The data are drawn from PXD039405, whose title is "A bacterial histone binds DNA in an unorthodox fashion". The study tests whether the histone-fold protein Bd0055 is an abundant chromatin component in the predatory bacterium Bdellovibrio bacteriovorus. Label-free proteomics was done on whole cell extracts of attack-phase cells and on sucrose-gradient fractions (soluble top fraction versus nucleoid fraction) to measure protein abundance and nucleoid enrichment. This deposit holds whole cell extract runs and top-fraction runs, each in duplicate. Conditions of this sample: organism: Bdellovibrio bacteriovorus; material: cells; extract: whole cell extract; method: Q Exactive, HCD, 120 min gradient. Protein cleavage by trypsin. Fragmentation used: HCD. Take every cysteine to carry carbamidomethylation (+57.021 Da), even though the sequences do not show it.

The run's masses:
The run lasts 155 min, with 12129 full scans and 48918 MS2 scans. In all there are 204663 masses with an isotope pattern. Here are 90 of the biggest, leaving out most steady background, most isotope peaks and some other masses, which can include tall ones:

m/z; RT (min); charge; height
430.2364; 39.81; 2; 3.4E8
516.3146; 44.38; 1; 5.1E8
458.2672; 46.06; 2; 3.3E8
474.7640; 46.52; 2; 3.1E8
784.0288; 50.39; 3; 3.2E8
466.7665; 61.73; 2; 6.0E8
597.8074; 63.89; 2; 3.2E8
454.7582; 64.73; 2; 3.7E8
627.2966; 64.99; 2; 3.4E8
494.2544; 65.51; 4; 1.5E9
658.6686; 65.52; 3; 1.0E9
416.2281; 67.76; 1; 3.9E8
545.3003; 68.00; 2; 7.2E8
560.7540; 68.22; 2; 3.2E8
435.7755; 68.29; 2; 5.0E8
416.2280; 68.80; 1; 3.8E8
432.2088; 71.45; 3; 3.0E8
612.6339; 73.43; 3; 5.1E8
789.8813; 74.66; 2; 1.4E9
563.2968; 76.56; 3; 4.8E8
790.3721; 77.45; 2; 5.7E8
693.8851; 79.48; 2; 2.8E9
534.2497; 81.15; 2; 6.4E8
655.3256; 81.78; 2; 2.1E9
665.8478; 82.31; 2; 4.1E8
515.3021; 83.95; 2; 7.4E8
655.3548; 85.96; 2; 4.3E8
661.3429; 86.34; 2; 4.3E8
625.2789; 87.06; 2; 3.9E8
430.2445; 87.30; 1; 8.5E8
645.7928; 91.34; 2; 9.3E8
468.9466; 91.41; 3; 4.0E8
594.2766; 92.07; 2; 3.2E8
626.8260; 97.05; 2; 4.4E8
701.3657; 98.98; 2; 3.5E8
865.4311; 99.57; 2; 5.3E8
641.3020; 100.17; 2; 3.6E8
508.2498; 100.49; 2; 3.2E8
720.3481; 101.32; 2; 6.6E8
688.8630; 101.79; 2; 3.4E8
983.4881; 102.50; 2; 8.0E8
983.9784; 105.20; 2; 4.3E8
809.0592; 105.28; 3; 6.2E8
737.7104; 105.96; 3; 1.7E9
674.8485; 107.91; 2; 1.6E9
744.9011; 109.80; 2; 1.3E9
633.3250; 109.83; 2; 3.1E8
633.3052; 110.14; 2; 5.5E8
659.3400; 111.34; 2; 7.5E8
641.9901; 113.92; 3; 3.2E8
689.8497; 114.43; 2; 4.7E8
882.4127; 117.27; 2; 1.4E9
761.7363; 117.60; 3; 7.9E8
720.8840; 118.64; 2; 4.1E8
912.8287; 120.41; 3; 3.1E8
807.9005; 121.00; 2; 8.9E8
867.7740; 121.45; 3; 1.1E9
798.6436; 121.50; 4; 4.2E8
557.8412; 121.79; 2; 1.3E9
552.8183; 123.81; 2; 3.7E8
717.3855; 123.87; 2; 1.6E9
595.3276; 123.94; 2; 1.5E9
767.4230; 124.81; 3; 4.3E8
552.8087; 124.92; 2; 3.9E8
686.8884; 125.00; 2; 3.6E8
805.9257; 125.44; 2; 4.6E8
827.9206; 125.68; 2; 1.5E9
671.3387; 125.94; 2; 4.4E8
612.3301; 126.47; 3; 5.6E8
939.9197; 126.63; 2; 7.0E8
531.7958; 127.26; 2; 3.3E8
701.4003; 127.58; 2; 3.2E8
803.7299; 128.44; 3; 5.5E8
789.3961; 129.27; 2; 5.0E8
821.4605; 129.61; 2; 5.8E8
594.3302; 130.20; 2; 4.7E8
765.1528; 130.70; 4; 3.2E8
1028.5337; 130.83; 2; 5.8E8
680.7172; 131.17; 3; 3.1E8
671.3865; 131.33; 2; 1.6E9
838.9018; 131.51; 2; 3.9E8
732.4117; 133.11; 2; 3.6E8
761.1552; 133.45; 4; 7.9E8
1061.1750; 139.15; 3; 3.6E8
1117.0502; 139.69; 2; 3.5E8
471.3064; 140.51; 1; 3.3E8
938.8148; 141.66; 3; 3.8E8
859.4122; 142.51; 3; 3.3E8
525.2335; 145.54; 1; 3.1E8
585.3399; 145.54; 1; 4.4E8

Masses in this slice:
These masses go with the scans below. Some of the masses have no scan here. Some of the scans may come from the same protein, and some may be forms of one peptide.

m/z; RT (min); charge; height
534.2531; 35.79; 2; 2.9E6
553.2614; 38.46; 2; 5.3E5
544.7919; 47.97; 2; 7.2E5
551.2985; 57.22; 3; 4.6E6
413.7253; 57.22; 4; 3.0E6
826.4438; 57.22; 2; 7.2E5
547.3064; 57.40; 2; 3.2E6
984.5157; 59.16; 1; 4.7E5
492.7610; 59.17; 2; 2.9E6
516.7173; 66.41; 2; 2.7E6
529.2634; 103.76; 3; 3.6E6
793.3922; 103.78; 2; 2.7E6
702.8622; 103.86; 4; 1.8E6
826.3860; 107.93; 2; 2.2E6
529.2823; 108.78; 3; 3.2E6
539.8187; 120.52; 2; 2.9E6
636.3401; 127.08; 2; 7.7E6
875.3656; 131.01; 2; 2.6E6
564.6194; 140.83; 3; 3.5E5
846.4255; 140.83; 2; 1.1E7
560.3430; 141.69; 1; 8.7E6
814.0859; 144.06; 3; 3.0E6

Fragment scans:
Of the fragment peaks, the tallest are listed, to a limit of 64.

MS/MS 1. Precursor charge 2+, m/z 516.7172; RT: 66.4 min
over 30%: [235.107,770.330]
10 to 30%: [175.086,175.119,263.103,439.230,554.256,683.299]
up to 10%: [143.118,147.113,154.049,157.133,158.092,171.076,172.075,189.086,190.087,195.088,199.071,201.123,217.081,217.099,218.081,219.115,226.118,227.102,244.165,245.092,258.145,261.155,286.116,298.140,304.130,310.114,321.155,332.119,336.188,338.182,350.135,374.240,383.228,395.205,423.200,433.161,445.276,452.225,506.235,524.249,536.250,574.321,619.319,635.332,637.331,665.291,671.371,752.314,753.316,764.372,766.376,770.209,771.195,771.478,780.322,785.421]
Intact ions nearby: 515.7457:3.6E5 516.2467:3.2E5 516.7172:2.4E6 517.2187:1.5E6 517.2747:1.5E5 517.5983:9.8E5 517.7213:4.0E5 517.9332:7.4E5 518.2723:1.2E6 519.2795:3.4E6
First choice: DFSEDTYR
Chance of being right: 99%
Other possibilities: none
Fragment matches:
175.119 y1
338.182 y2
439.230 y3
554.256 y4
683.299 y5
770.330 y6
263.103 b2
350.135 b3
158.092 y1-NH3
321.155 y2-NH3
536.250 y4-H2O
665.291 y5-H2O
752.314 y6-H2O
245.092 b2-H2O
235.107 a2
189.086 int(SE-CO)
199.071 int(SE-H2O)
217.081 int(SE)

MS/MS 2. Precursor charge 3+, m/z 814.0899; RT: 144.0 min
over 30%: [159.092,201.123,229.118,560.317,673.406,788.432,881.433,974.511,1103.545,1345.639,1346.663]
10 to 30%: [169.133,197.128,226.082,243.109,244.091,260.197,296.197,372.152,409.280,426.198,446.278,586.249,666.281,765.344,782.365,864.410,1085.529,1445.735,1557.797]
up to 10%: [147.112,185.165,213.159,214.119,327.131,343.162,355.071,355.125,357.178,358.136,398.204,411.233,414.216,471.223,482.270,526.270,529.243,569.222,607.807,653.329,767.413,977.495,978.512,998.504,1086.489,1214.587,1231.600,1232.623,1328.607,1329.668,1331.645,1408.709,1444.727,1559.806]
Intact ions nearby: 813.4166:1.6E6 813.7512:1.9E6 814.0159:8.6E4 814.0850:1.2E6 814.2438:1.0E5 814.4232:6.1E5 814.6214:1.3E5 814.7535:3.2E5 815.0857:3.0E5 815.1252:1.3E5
First choice: DLQDNPVVLVNQEWDLNWLK via the M+2 peak
Chance of being right: 90%
Other possibilities: none
Fragment matches:
147.112 y1
260.197 y2
446.278 y3
560.317 y4
673.406 y5
788.432 y6
974.511 y7
1103.545 y8
1231.600 y9
1345.639 y10
1444.727 y11
1557.797 y12
229.118 b2
357.178 b3
586.249 b5
782.365 b7
881.433 b8
1085.529 y8-H2O
1214.587 y9-NH3
607.807 y9-NH3^2
1328.607 y10-NH3
569.222 b5-NH3
666.281 b6-NH3
765.344 b7-NH3
864.410 b8-NH3
977.495 b9-NH3
201.123 a2
169.133 int(PV-CO)
185.165 int(VL-CO)
197.128 int(PV)
213.159 int(VL)
214.119 int(VN)
243.109 int(NQ)
244.091 int(QD)
296.197 int(PVV)
327.131 int(DNP)
343.162 int(DLN)
358.136 int(QDN)
372.152 int(NQE)
409.280 int(PVVL)
414.216 int(LNW)
426.198 int(DNPV)
529.243 int(WDLN)
159.092 immonium W
1445.735 y11 isotope

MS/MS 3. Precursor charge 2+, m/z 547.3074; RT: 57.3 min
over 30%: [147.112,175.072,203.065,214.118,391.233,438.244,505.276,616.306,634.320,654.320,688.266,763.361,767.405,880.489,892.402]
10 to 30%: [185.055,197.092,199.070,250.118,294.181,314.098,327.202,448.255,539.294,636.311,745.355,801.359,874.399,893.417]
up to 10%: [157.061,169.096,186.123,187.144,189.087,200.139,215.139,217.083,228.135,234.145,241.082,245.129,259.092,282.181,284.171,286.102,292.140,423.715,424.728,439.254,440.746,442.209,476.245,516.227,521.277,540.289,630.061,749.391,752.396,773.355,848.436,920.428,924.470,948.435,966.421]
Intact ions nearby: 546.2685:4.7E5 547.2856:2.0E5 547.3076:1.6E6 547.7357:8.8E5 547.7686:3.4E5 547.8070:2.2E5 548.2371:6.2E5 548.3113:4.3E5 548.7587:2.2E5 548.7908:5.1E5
First choice: VNLLDTPGHK
Chance of being right: 90%
Other possibilities: none
Fragment matches:
147.112 y1
284.171 y2
438.244 y4
539.294 y5
654.320 y6
767.405 y7
880.489 y8
440.746 y8^2
214.118 b2
327.202 b3
521.277 y5-H2O
636.311 y6-H2O
749.391 y7-H2O
197.092 b2-NH3
186.123 a2
292.140 int(PGH)
Probable co-eluting peptide: DSEEEGGPFK [z=2] - b2 203.065, y2 294.181, y3 391.233, y4 448.255, y5 505.276, y6 634.320, y7 763.361, y8 892.402

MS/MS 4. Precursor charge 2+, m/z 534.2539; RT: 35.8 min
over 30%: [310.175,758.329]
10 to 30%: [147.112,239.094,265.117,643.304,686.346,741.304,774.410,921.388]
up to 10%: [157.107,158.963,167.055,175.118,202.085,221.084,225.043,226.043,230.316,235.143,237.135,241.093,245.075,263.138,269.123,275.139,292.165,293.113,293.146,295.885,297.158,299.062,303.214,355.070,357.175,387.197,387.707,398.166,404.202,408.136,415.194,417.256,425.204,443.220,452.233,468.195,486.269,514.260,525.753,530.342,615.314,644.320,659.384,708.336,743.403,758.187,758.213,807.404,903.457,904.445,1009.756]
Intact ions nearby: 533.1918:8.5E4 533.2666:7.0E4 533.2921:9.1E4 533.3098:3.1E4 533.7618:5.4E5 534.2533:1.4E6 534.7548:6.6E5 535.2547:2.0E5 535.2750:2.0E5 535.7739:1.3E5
First choice: REEVEDYK
Chance of being right: 99%
Other possibilities: none
Fragment matches:
147.112 y1
310.175 y2
425.204 y3
415.194 b3
514.260 b4
643.304 b5
758.329 b6
921.388 b7
292.165 y2-H2O
293.146 y2-NH3
269.123 b2-NH3
398.166 b3-NH3
741.304 b6-NH3
387.197 a3
486.269 a4
245.075 int(ED)
408.136 int(EDY)

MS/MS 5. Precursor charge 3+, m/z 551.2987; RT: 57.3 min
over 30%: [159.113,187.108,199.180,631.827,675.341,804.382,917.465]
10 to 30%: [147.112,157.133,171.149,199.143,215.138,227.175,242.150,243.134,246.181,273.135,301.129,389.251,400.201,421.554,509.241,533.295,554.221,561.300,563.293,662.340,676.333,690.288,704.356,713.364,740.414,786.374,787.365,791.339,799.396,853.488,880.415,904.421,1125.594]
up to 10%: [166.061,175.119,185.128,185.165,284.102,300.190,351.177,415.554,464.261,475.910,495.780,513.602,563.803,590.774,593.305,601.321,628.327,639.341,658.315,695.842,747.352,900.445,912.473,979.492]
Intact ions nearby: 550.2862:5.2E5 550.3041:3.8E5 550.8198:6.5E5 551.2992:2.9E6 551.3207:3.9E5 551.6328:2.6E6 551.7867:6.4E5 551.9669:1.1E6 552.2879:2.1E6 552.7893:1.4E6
First choice: LLYHGGVIHETGEVK
Chance of being right: 99%
Other possibilities: none
Fragment matches:
147.112 y1
246.181 y2
533.295 y5
662.340 y6
799.396 y7
400.201 y7^2
912.473 y8
1125.594 y11
563.293 y11^2
631.827 y12^2
421.554 y12^3
713.364 y13^2
475.910 y13^3
513.602 y14^3
227.175 b2
740.414 b7
853.488 b8
495.780 b9^2
639.341 b12^2
704.356 y13-H2O^2
199.180 a2
351.177 int(HGGV)
Probable co-eluting peptide: SVIENGDTIR [z=2] - y1 175.119, b2 187.108, b3 300.190, y3 389.251, y5 561.300, y6 675.341, y7 804.382, y8 917.465

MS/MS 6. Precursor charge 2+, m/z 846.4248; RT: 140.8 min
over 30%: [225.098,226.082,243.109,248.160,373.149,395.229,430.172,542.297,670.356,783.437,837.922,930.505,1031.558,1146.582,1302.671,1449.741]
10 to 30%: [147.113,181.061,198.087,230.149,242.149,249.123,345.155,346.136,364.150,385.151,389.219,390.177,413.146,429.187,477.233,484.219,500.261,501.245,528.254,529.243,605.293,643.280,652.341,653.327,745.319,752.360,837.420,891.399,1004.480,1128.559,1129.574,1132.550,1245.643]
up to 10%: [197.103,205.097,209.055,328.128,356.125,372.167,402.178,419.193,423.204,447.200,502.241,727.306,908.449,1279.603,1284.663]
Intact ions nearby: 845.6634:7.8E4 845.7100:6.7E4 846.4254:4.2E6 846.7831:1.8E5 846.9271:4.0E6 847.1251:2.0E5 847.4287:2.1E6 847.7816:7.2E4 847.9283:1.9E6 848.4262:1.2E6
First choice: QNFGVDTFLQFFTK
Chance of being right: 99%
Other possibilities: none
Fragment matches:
147.113 y1
248.160 y2
395.229 y3
542.297 y4
670.356 y5
783.437 y6
930.505 y7
1031.558 y8
1146.582 y9
1245.643 y10
1302.671 y11
1449.741 y12
243.109 b2
390.177 b3
447.200 b4
230.149 y2-H2O
652.341 y5-H2O
653.327 y5-NH3
1284.663 y11-H2O
225.098 b2-H2O
226.082 b2-NH3
372.167 b3-H2O
373.149 b3-NH3
429.187 b4-H2O
430.172 b4-NH3
528.254 b5-H2O
529.243 b5-NH3
643.280 b6-H2O
745.319 b7-NH3
891.399 b8-H2O
1004.480 b9-H2O
1132.550 b10-H2O
1279.603 b11-H2O
837.420 precursor-H2O^2
205.097 int(FG)
242.149 int(LQ)
249.123 int(TF)
364.150 int(DTF)
389.219 int(FLQ)
419.193 int(FGVD)
423.204 int(QFF)
477.233 int(DTFL)
837.922 precursor-H2O^2 isotope

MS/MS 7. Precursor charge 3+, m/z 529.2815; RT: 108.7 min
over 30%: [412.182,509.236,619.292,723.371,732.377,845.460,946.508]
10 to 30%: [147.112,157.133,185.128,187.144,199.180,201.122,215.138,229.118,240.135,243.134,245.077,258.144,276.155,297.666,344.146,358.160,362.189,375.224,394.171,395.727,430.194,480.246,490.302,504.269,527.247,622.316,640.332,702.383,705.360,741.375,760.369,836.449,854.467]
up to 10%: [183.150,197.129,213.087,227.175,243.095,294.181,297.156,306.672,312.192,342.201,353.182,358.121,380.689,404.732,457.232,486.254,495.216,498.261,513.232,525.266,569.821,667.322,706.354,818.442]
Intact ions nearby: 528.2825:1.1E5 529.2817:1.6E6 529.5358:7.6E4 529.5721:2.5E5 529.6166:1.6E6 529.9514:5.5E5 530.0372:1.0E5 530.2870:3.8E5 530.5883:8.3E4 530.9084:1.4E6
First choice: EGKDPLTLIDEVEK
Chance of being right: 99%
Other possibilities: none
Fragment matches:
147.112 y1
276.155 y2
375.224 y3
504.269 y4
619.292 y5
732.377 y6
845.460 y7
946.508 y8
430.194 b4
527.247 b5
640.332 b6
741.375 b7
854.467 b8
258.144 y2-H2O
486.254 y4-H2O
569.821 y10-H2O^2
297.156 b3-H2O
412.182 b4-H2O
509.236 b5-H2O
622.316 b6-H2O
723.371 b7-H2O
362.189 b7-H2O^2
836.449 b8-H2O
187.144 int(LT-CO)
197.129 int(LT-H2O)
199.180 int(LI-CO)
201.122 int(ID-CO)
213.087 int(DP)
215.138 int(LT)
227.175 int(LI)
229.118 int(ID)
245.077 int(DE)
294.181 int(PLT-H2O)
312.192 int(PLT)
342.201 int(LID)
344.146 int(DEV)
358.160 int(IDE)
457.232 int(IDEV)

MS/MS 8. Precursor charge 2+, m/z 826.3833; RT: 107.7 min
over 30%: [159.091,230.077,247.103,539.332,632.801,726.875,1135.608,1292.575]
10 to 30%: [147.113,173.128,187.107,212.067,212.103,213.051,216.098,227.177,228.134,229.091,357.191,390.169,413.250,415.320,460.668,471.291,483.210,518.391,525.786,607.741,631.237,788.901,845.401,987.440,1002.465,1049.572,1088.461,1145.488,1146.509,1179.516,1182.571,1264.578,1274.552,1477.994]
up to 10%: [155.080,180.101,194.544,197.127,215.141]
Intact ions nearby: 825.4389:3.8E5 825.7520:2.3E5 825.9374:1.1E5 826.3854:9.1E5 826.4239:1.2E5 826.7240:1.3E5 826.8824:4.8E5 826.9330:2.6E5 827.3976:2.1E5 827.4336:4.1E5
First choice: not identified

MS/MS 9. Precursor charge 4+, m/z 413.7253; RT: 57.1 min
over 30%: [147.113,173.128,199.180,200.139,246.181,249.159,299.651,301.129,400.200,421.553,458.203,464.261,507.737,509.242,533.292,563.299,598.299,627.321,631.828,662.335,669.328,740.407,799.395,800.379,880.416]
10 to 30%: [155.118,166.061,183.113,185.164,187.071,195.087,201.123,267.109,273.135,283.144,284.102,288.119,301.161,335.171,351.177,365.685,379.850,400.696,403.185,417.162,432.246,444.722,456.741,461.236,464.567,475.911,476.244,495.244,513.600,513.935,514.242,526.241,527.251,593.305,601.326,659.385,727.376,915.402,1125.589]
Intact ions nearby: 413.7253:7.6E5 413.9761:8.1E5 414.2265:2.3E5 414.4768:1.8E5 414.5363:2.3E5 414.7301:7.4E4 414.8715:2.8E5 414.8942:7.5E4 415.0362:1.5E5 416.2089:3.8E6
Same neutral mass as scan 5, in a different charge state and at about the same time. Recurring here: scan 5's y7, y7^2, y11, y11^2, y12^2, y12^3, y13^3 and y14^3.
First choice: LLYHGGVIHETGEVK
Chance of being right: 99%
Other possibilities: none
Fragment matches:
147.113 y1
246.181 y2
432.246 y4
533.292 y5
662.335 y6
799.395 y7
400.200 y7^2
456.741 y8^2
1125.589 y11
563.299 y11^2
631.828 y12^2
421.553 y12^3
475.911 y13^3
513.600 y14^3
740.407 b7
199.180 a2
288.119 int(ETG)
351.177 int(HGGV)
417.162 int(ETGE)
476.244 y13^3 isotope
513.935 y14^3 isotope

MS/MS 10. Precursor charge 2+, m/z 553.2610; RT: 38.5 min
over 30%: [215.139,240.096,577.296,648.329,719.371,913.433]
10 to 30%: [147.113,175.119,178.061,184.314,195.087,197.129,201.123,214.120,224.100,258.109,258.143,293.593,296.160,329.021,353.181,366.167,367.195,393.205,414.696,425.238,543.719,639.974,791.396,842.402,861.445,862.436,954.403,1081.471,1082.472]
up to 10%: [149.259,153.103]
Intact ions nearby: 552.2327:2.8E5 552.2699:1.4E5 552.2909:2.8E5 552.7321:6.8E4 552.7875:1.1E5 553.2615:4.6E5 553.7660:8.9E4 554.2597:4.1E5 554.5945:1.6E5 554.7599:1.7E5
First choice: no confident match

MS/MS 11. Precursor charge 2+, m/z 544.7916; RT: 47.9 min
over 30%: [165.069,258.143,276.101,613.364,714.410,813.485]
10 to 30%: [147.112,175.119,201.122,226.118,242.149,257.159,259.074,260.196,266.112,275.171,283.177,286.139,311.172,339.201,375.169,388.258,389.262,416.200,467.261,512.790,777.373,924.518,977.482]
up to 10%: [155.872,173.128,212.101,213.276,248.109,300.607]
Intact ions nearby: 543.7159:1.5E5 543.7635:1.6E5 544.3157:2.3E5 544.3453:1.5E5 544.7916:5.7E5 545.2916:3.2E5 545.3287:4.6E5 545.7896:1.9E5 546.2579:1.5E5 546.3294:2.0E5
First choice: M[Oxidation]QVTPQIQK
Chance of being right: 99%
Other possibilities: none
Fragment matches:
147.112 y1
275.171 y2
388.258 y3
613.364 y5
714.410 y6
813.485 y7
276.101 b2
375.169 b3
257.159 y2-H2O
258.143 y2-NH3
924.518 y8-NH3
212.101 b2-CH4SO
259.074 b2-NH3
311.172 b3-CH4SO
512.790 precursor-CH4SO^2
173.128 int(VT-CO)
201.122 int(VT)
226.118 int(PQ)
242.149 int(QI)
339.201 int(PQI)
467.261 int(PQIQ)

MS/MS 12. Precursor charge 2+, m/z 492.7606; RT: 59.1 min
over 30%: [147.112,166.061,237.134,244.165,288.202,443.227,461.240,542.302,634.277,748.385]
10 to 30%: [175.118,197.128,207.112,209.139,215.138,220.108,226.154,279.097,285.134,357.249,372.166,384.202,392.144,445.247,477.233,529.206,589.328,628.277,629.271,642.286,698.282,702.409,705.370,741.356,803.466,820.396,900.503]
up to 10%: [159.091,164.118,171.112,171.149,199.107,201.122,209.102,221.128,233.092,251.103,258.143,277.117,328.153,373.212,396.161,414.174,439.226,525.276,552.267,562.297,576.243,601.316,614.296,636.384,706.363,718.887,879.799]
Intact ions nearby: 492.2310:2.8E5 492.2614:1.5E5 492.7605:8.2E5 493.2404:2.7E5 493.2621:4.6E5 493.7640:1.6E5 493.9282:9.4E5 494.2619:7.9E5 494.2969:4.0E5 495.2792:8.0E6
First choice: VHFEDIPK
Chance of being right: 99%
Other possibilities: none
Fragment matches:
147.112 y1
244.165 y2
357.249 y3
601.316 y5
748.385 y6
443.227 y7^2
237.134 b2
384.202 b3
628.277 b5
741.356 b6
226.154 y2-H2O
820.396 b7-H2O
209.139 a2
392.144 int(FED)
414.174 int(HFE)
529.206 int(HFED)

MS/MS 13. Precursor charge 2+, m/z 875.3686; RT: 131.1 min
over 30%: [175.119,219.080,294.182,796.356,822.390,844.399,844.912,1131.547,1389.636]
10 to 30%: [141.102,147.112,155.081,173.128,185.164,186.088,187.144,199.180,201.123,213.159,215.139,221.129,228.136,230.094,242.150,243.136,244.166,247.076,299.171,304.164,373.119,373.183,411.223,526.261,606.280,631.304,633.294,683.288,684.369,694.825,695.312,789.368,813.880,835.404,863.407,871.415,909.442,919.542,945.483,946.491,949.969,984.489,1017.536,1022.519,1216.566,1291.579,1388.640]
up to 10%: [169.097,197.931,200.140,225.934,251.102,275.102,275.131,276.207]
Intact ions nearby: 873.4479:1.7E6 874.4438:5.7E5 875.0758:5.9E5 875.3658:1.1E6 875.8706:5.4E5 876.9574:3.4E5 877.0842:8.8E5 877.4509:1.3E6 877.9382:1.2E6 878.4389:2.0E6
First choice: DMDPCDANFSGFVFK
Chance of being right: 95%
Other possibilities: none
Fragment matches:
147.112 y1
294.182 y2
684.369 y6
945.483 y8
1131.547 y10
1291.579 y11
1388.640 y12
694.825 y12^2
247.076 b2
219.080 a2
304.164 int(GFV)
373.119 int(DPC)
946.491 y8 isotope

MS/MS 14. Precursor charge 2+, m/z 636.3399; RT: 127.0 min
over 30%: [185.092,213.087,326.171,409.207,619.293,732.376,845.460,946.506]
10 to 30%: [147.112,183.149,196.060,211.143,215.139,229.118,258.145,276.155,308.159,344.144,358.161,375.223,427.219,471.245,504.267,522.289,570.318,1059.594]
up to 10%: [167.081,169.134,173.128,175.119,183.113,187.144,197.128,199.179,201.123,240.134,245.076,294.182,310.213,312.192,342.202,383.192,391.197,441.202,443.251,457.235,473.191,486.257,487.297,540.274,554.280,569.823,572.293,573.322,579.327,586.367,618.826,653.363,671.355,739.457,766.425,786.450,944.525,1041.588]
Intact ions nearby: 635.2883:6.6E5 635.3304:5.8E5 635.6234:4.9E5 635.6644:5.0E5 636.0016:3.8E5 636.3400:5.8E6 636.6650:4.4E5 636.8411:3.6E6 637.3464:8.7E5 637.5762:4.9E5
Compared with scan 7, the neutral mass is about 314.16 Da lighter. Shared peaks include scan 7's y1, y2, y3, y4, y5, y6, y7 and y8. Moved by the same mass: scan 7's b5 to 213.087 (b2 here), b6 to 326.171 (b3 here), b7 to 427.219 (b4 here).
First choice: DPLTLIDEVEK
Chance of being right: 99%
Other possibilities: none
Fragment matches:
147.112 y1
276.155 y2
375.223 y3
504.267 y4
619.293 y5
732.376 y6
845.460 y7
946.506 y8
1059.594 y9
213.087 b2
326.171 b3
427.219 b4
258.145 y2-H2O
486.257 y4-H2O
1041.588 y9-H2O
569.823 y10-H2O^2
570.318 y10-NH3^2
308.159 b3-H2O
409.207 b4-H2O
522.289 b5-H2O
185.092 a2
183.149 int(PL-CO)
187.144 int(LT-CO)
197.128 int(LT-H2O)
201.123 int(ID-CO)
211.143 int(PL)
215.139 int(LT)
229.118 int(ID)
245.076 int(DE)
294.182 int(PLT-H2O)
312.192 int(PLT)
342.202 int(LID)
344.144 int(DEV)
358.161 int(IDE)
443.251 int(TLID)
471.245 int(LIDE)

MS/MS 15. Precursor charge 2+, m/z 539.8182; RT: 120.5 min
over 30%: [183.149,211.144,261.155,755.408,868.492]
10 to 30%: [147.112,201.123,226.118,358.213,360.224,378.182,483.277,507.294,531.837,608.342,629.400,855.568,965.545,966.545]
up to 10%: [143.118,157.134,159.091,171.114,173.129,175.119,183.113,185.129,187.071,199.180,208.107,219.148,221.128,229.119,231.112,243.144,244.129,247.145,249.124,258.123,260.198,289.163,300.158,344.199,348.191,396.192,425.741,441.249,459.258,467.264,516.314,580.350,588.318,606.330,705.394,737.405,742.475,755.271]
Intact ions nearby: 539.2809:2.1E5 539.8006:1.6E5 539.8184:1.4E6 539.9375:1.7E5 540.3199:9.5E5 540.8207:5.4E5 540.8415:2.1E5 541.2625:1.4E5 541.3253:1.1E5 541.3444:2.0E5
First choice: IPIFTFVNK
Chance of being right: 99%
Other possibilities: none
Fragment matches:
147.112 y1
261.155 y2
360.224 y3
507.294 y4
608.342 y5
755.408 y6
868.492 y7
965.545 y8
483.277 y8^2
211.144 b2
243.144 y2-H2O
244.129 y2-NH3
737.405 y6-H2O
425.741 y7-H2O^2
183.149 a2
219.148 int(FV-CO)
221.128 int(FT-CO)
231.112 int(FT-H2O)
247.145 int(FV)
249.124 int(FT)
348.191 int(TFV)
358.213 int(PIF)
378.182 int(FTF-H2O)
396.192 int(FTF)
459.258 int(PIFT)
606.330 int(PIFTF)
705.394 int(PIFTFV)
966.545 y8 isotope

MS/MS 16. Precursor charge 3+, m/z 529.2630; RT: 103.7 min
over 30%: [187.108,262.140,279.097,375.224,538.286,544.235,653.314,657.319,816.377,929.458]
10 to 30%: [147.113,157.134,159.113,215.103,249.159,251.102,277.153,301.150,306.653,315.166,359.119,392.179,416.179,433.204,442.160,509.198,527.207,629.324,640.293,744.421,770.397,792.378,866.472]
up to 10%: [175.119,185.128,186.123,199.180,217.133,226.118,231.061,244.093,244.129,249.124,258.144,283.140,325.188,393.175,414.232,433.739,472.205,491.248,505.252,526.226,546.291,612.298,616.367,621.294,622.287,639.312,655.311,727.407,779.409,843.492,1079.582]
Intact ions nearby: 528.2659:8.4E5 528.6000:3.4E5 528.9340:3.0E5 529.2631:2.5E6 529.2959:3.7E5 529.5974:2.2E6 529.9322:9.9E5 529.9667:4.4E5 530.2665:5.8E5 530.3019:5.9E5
First choice: GKDDQILYDYLDK
Chance of being right: 99%
Other possibilities: none
Fragment matches:
147.113 y1
262.140 y2
375.224 y3
538.286 y4
653.314 y5
816.377 y6
929.458 y7
186.123 b2
301.150 b3
416.179 b4
544.235 b5
657.319 b6
770.397 b7
244.129 y2-H2O
283.140 b3-H2O
526.226 b5-H2O
527.207 b5-NH3
639.312 b6-H2O
640.293 b6-NH3
629.324 a6
231.061 int(DD)
244.093 int(DQ)
249.159 int(LY-CO)
251.102 int(YD-CO)
277.153 int(LY)
279.097 int(YD)
359.119 int(DDQ)
392.179 int(LYD)
442.160 int(YDY)
472.205 int(DDQI)

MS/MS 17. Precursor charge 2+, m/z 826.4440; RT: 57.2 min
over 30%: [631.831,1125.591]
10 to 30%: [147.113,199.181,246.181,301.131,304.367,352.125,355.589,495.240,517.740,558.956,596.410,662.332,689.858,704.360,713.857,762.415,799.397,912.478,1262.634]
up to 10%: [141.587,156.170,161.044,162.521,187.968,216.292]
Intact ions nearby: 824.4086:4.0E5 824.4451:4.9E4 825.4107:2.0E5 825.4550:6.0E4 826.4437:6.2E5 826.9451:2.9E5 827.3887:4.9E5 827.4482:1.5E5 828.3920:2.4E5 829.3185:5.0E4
The same neutral mass as scan 5, at another charge and at about the same time. Shared peaks include that scan's y1, y2, y6, y7, y8, y11 and y12^2.
First choice: LLYHGGVIHETGEVK
Chance of being right: 99%
Other possibilities: none
Fragment matches:
147.113 y1
246.181 y2
662.332 y6
799.397 y7
912.478 y8
1125.591 y11
1262.634 y12
631.831 y12^2
704.360 y13-H2O^2
199.181 a2
301.131 int(YH)

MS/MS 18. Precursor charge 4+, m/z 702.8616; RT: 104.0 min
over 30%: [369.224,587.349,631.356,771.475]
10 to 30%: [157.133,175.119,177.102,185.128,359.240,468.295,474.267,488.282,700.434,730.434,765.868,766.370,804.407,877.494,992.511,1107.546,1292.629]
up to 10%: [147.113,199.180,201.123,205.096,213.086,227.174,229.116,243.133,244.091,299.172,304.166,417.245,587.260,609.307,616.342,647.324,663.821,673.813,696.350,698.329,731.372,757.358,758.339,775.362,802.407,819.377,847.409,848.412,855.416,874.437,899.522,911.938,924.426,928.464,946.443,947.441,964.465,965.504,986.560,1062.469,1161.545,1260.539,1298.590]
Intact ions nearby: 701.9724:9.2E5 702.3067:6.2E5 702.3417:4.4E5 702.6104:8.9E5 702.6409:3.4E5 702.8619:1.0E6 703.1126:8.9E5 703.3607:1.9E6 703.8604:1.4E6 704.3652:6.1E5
First choice: no reliable match

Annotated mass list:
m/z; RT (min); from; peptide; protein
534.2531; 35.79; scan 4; REEVEDYK; prfC
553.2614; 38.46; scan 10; unassigned; -
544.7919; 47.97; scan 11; M[Oxidation]QVTPQIQK; prfC
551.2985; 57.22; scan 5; LLYHGGVIHETGEVK; prfC
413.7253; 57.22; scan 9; LLYHGGVIHETGEVK; prfC
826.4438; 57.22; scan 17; LLYHGGVIHETGEVK; prfC
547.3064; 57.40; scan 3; VNLLDTPGHK; prfC
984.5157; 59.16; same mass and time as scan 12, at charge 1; VHFEDIPK; prfC
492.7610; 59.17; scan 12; VHFEDIPK; prfC
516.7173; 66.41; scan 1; DFSEDTYR; prfC
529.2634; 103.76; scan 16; GKDDQILYDYLDK; prfC
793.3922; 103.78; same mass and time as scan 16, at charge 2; GKDDQILYDYLDK; prfC
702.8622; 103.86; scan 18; unassigned; -
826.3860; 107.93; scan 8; unassigned; -
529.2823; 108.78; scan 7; EGKDPLTLIDEVEK; prfC
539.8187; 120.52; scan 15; IPIFTFVNK; prfC
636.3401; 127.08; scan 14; DPLTLIDEVEK; prfC
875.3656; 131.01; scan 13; DMDPCDANFSGFVFK; prfC
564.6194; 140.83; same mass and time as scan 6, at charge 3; QNFGVDTFLQFFTK; prfC
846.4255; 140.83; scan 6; QNFGVDTFLQFFTK; prfC
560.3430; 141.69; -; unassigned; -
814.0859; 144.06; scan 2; DLQDNPVVLVNQEWDLNWLK via the M+2 peak; prfC

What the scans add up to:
- Scans 1, 2, 3, 4, 5, 6, 7, 9, 11, 12, 13, 14, 15, 16 and 17: 13 peptides of Peptide chain release factor 3 (prfC, Q6ML87). These scans cover residues 1-9, 34-48, 85-102, 136-144, 148-161, 198-205, 212-224, 264-277, 292-306, 389-396 and 500-519 of its 535 residues.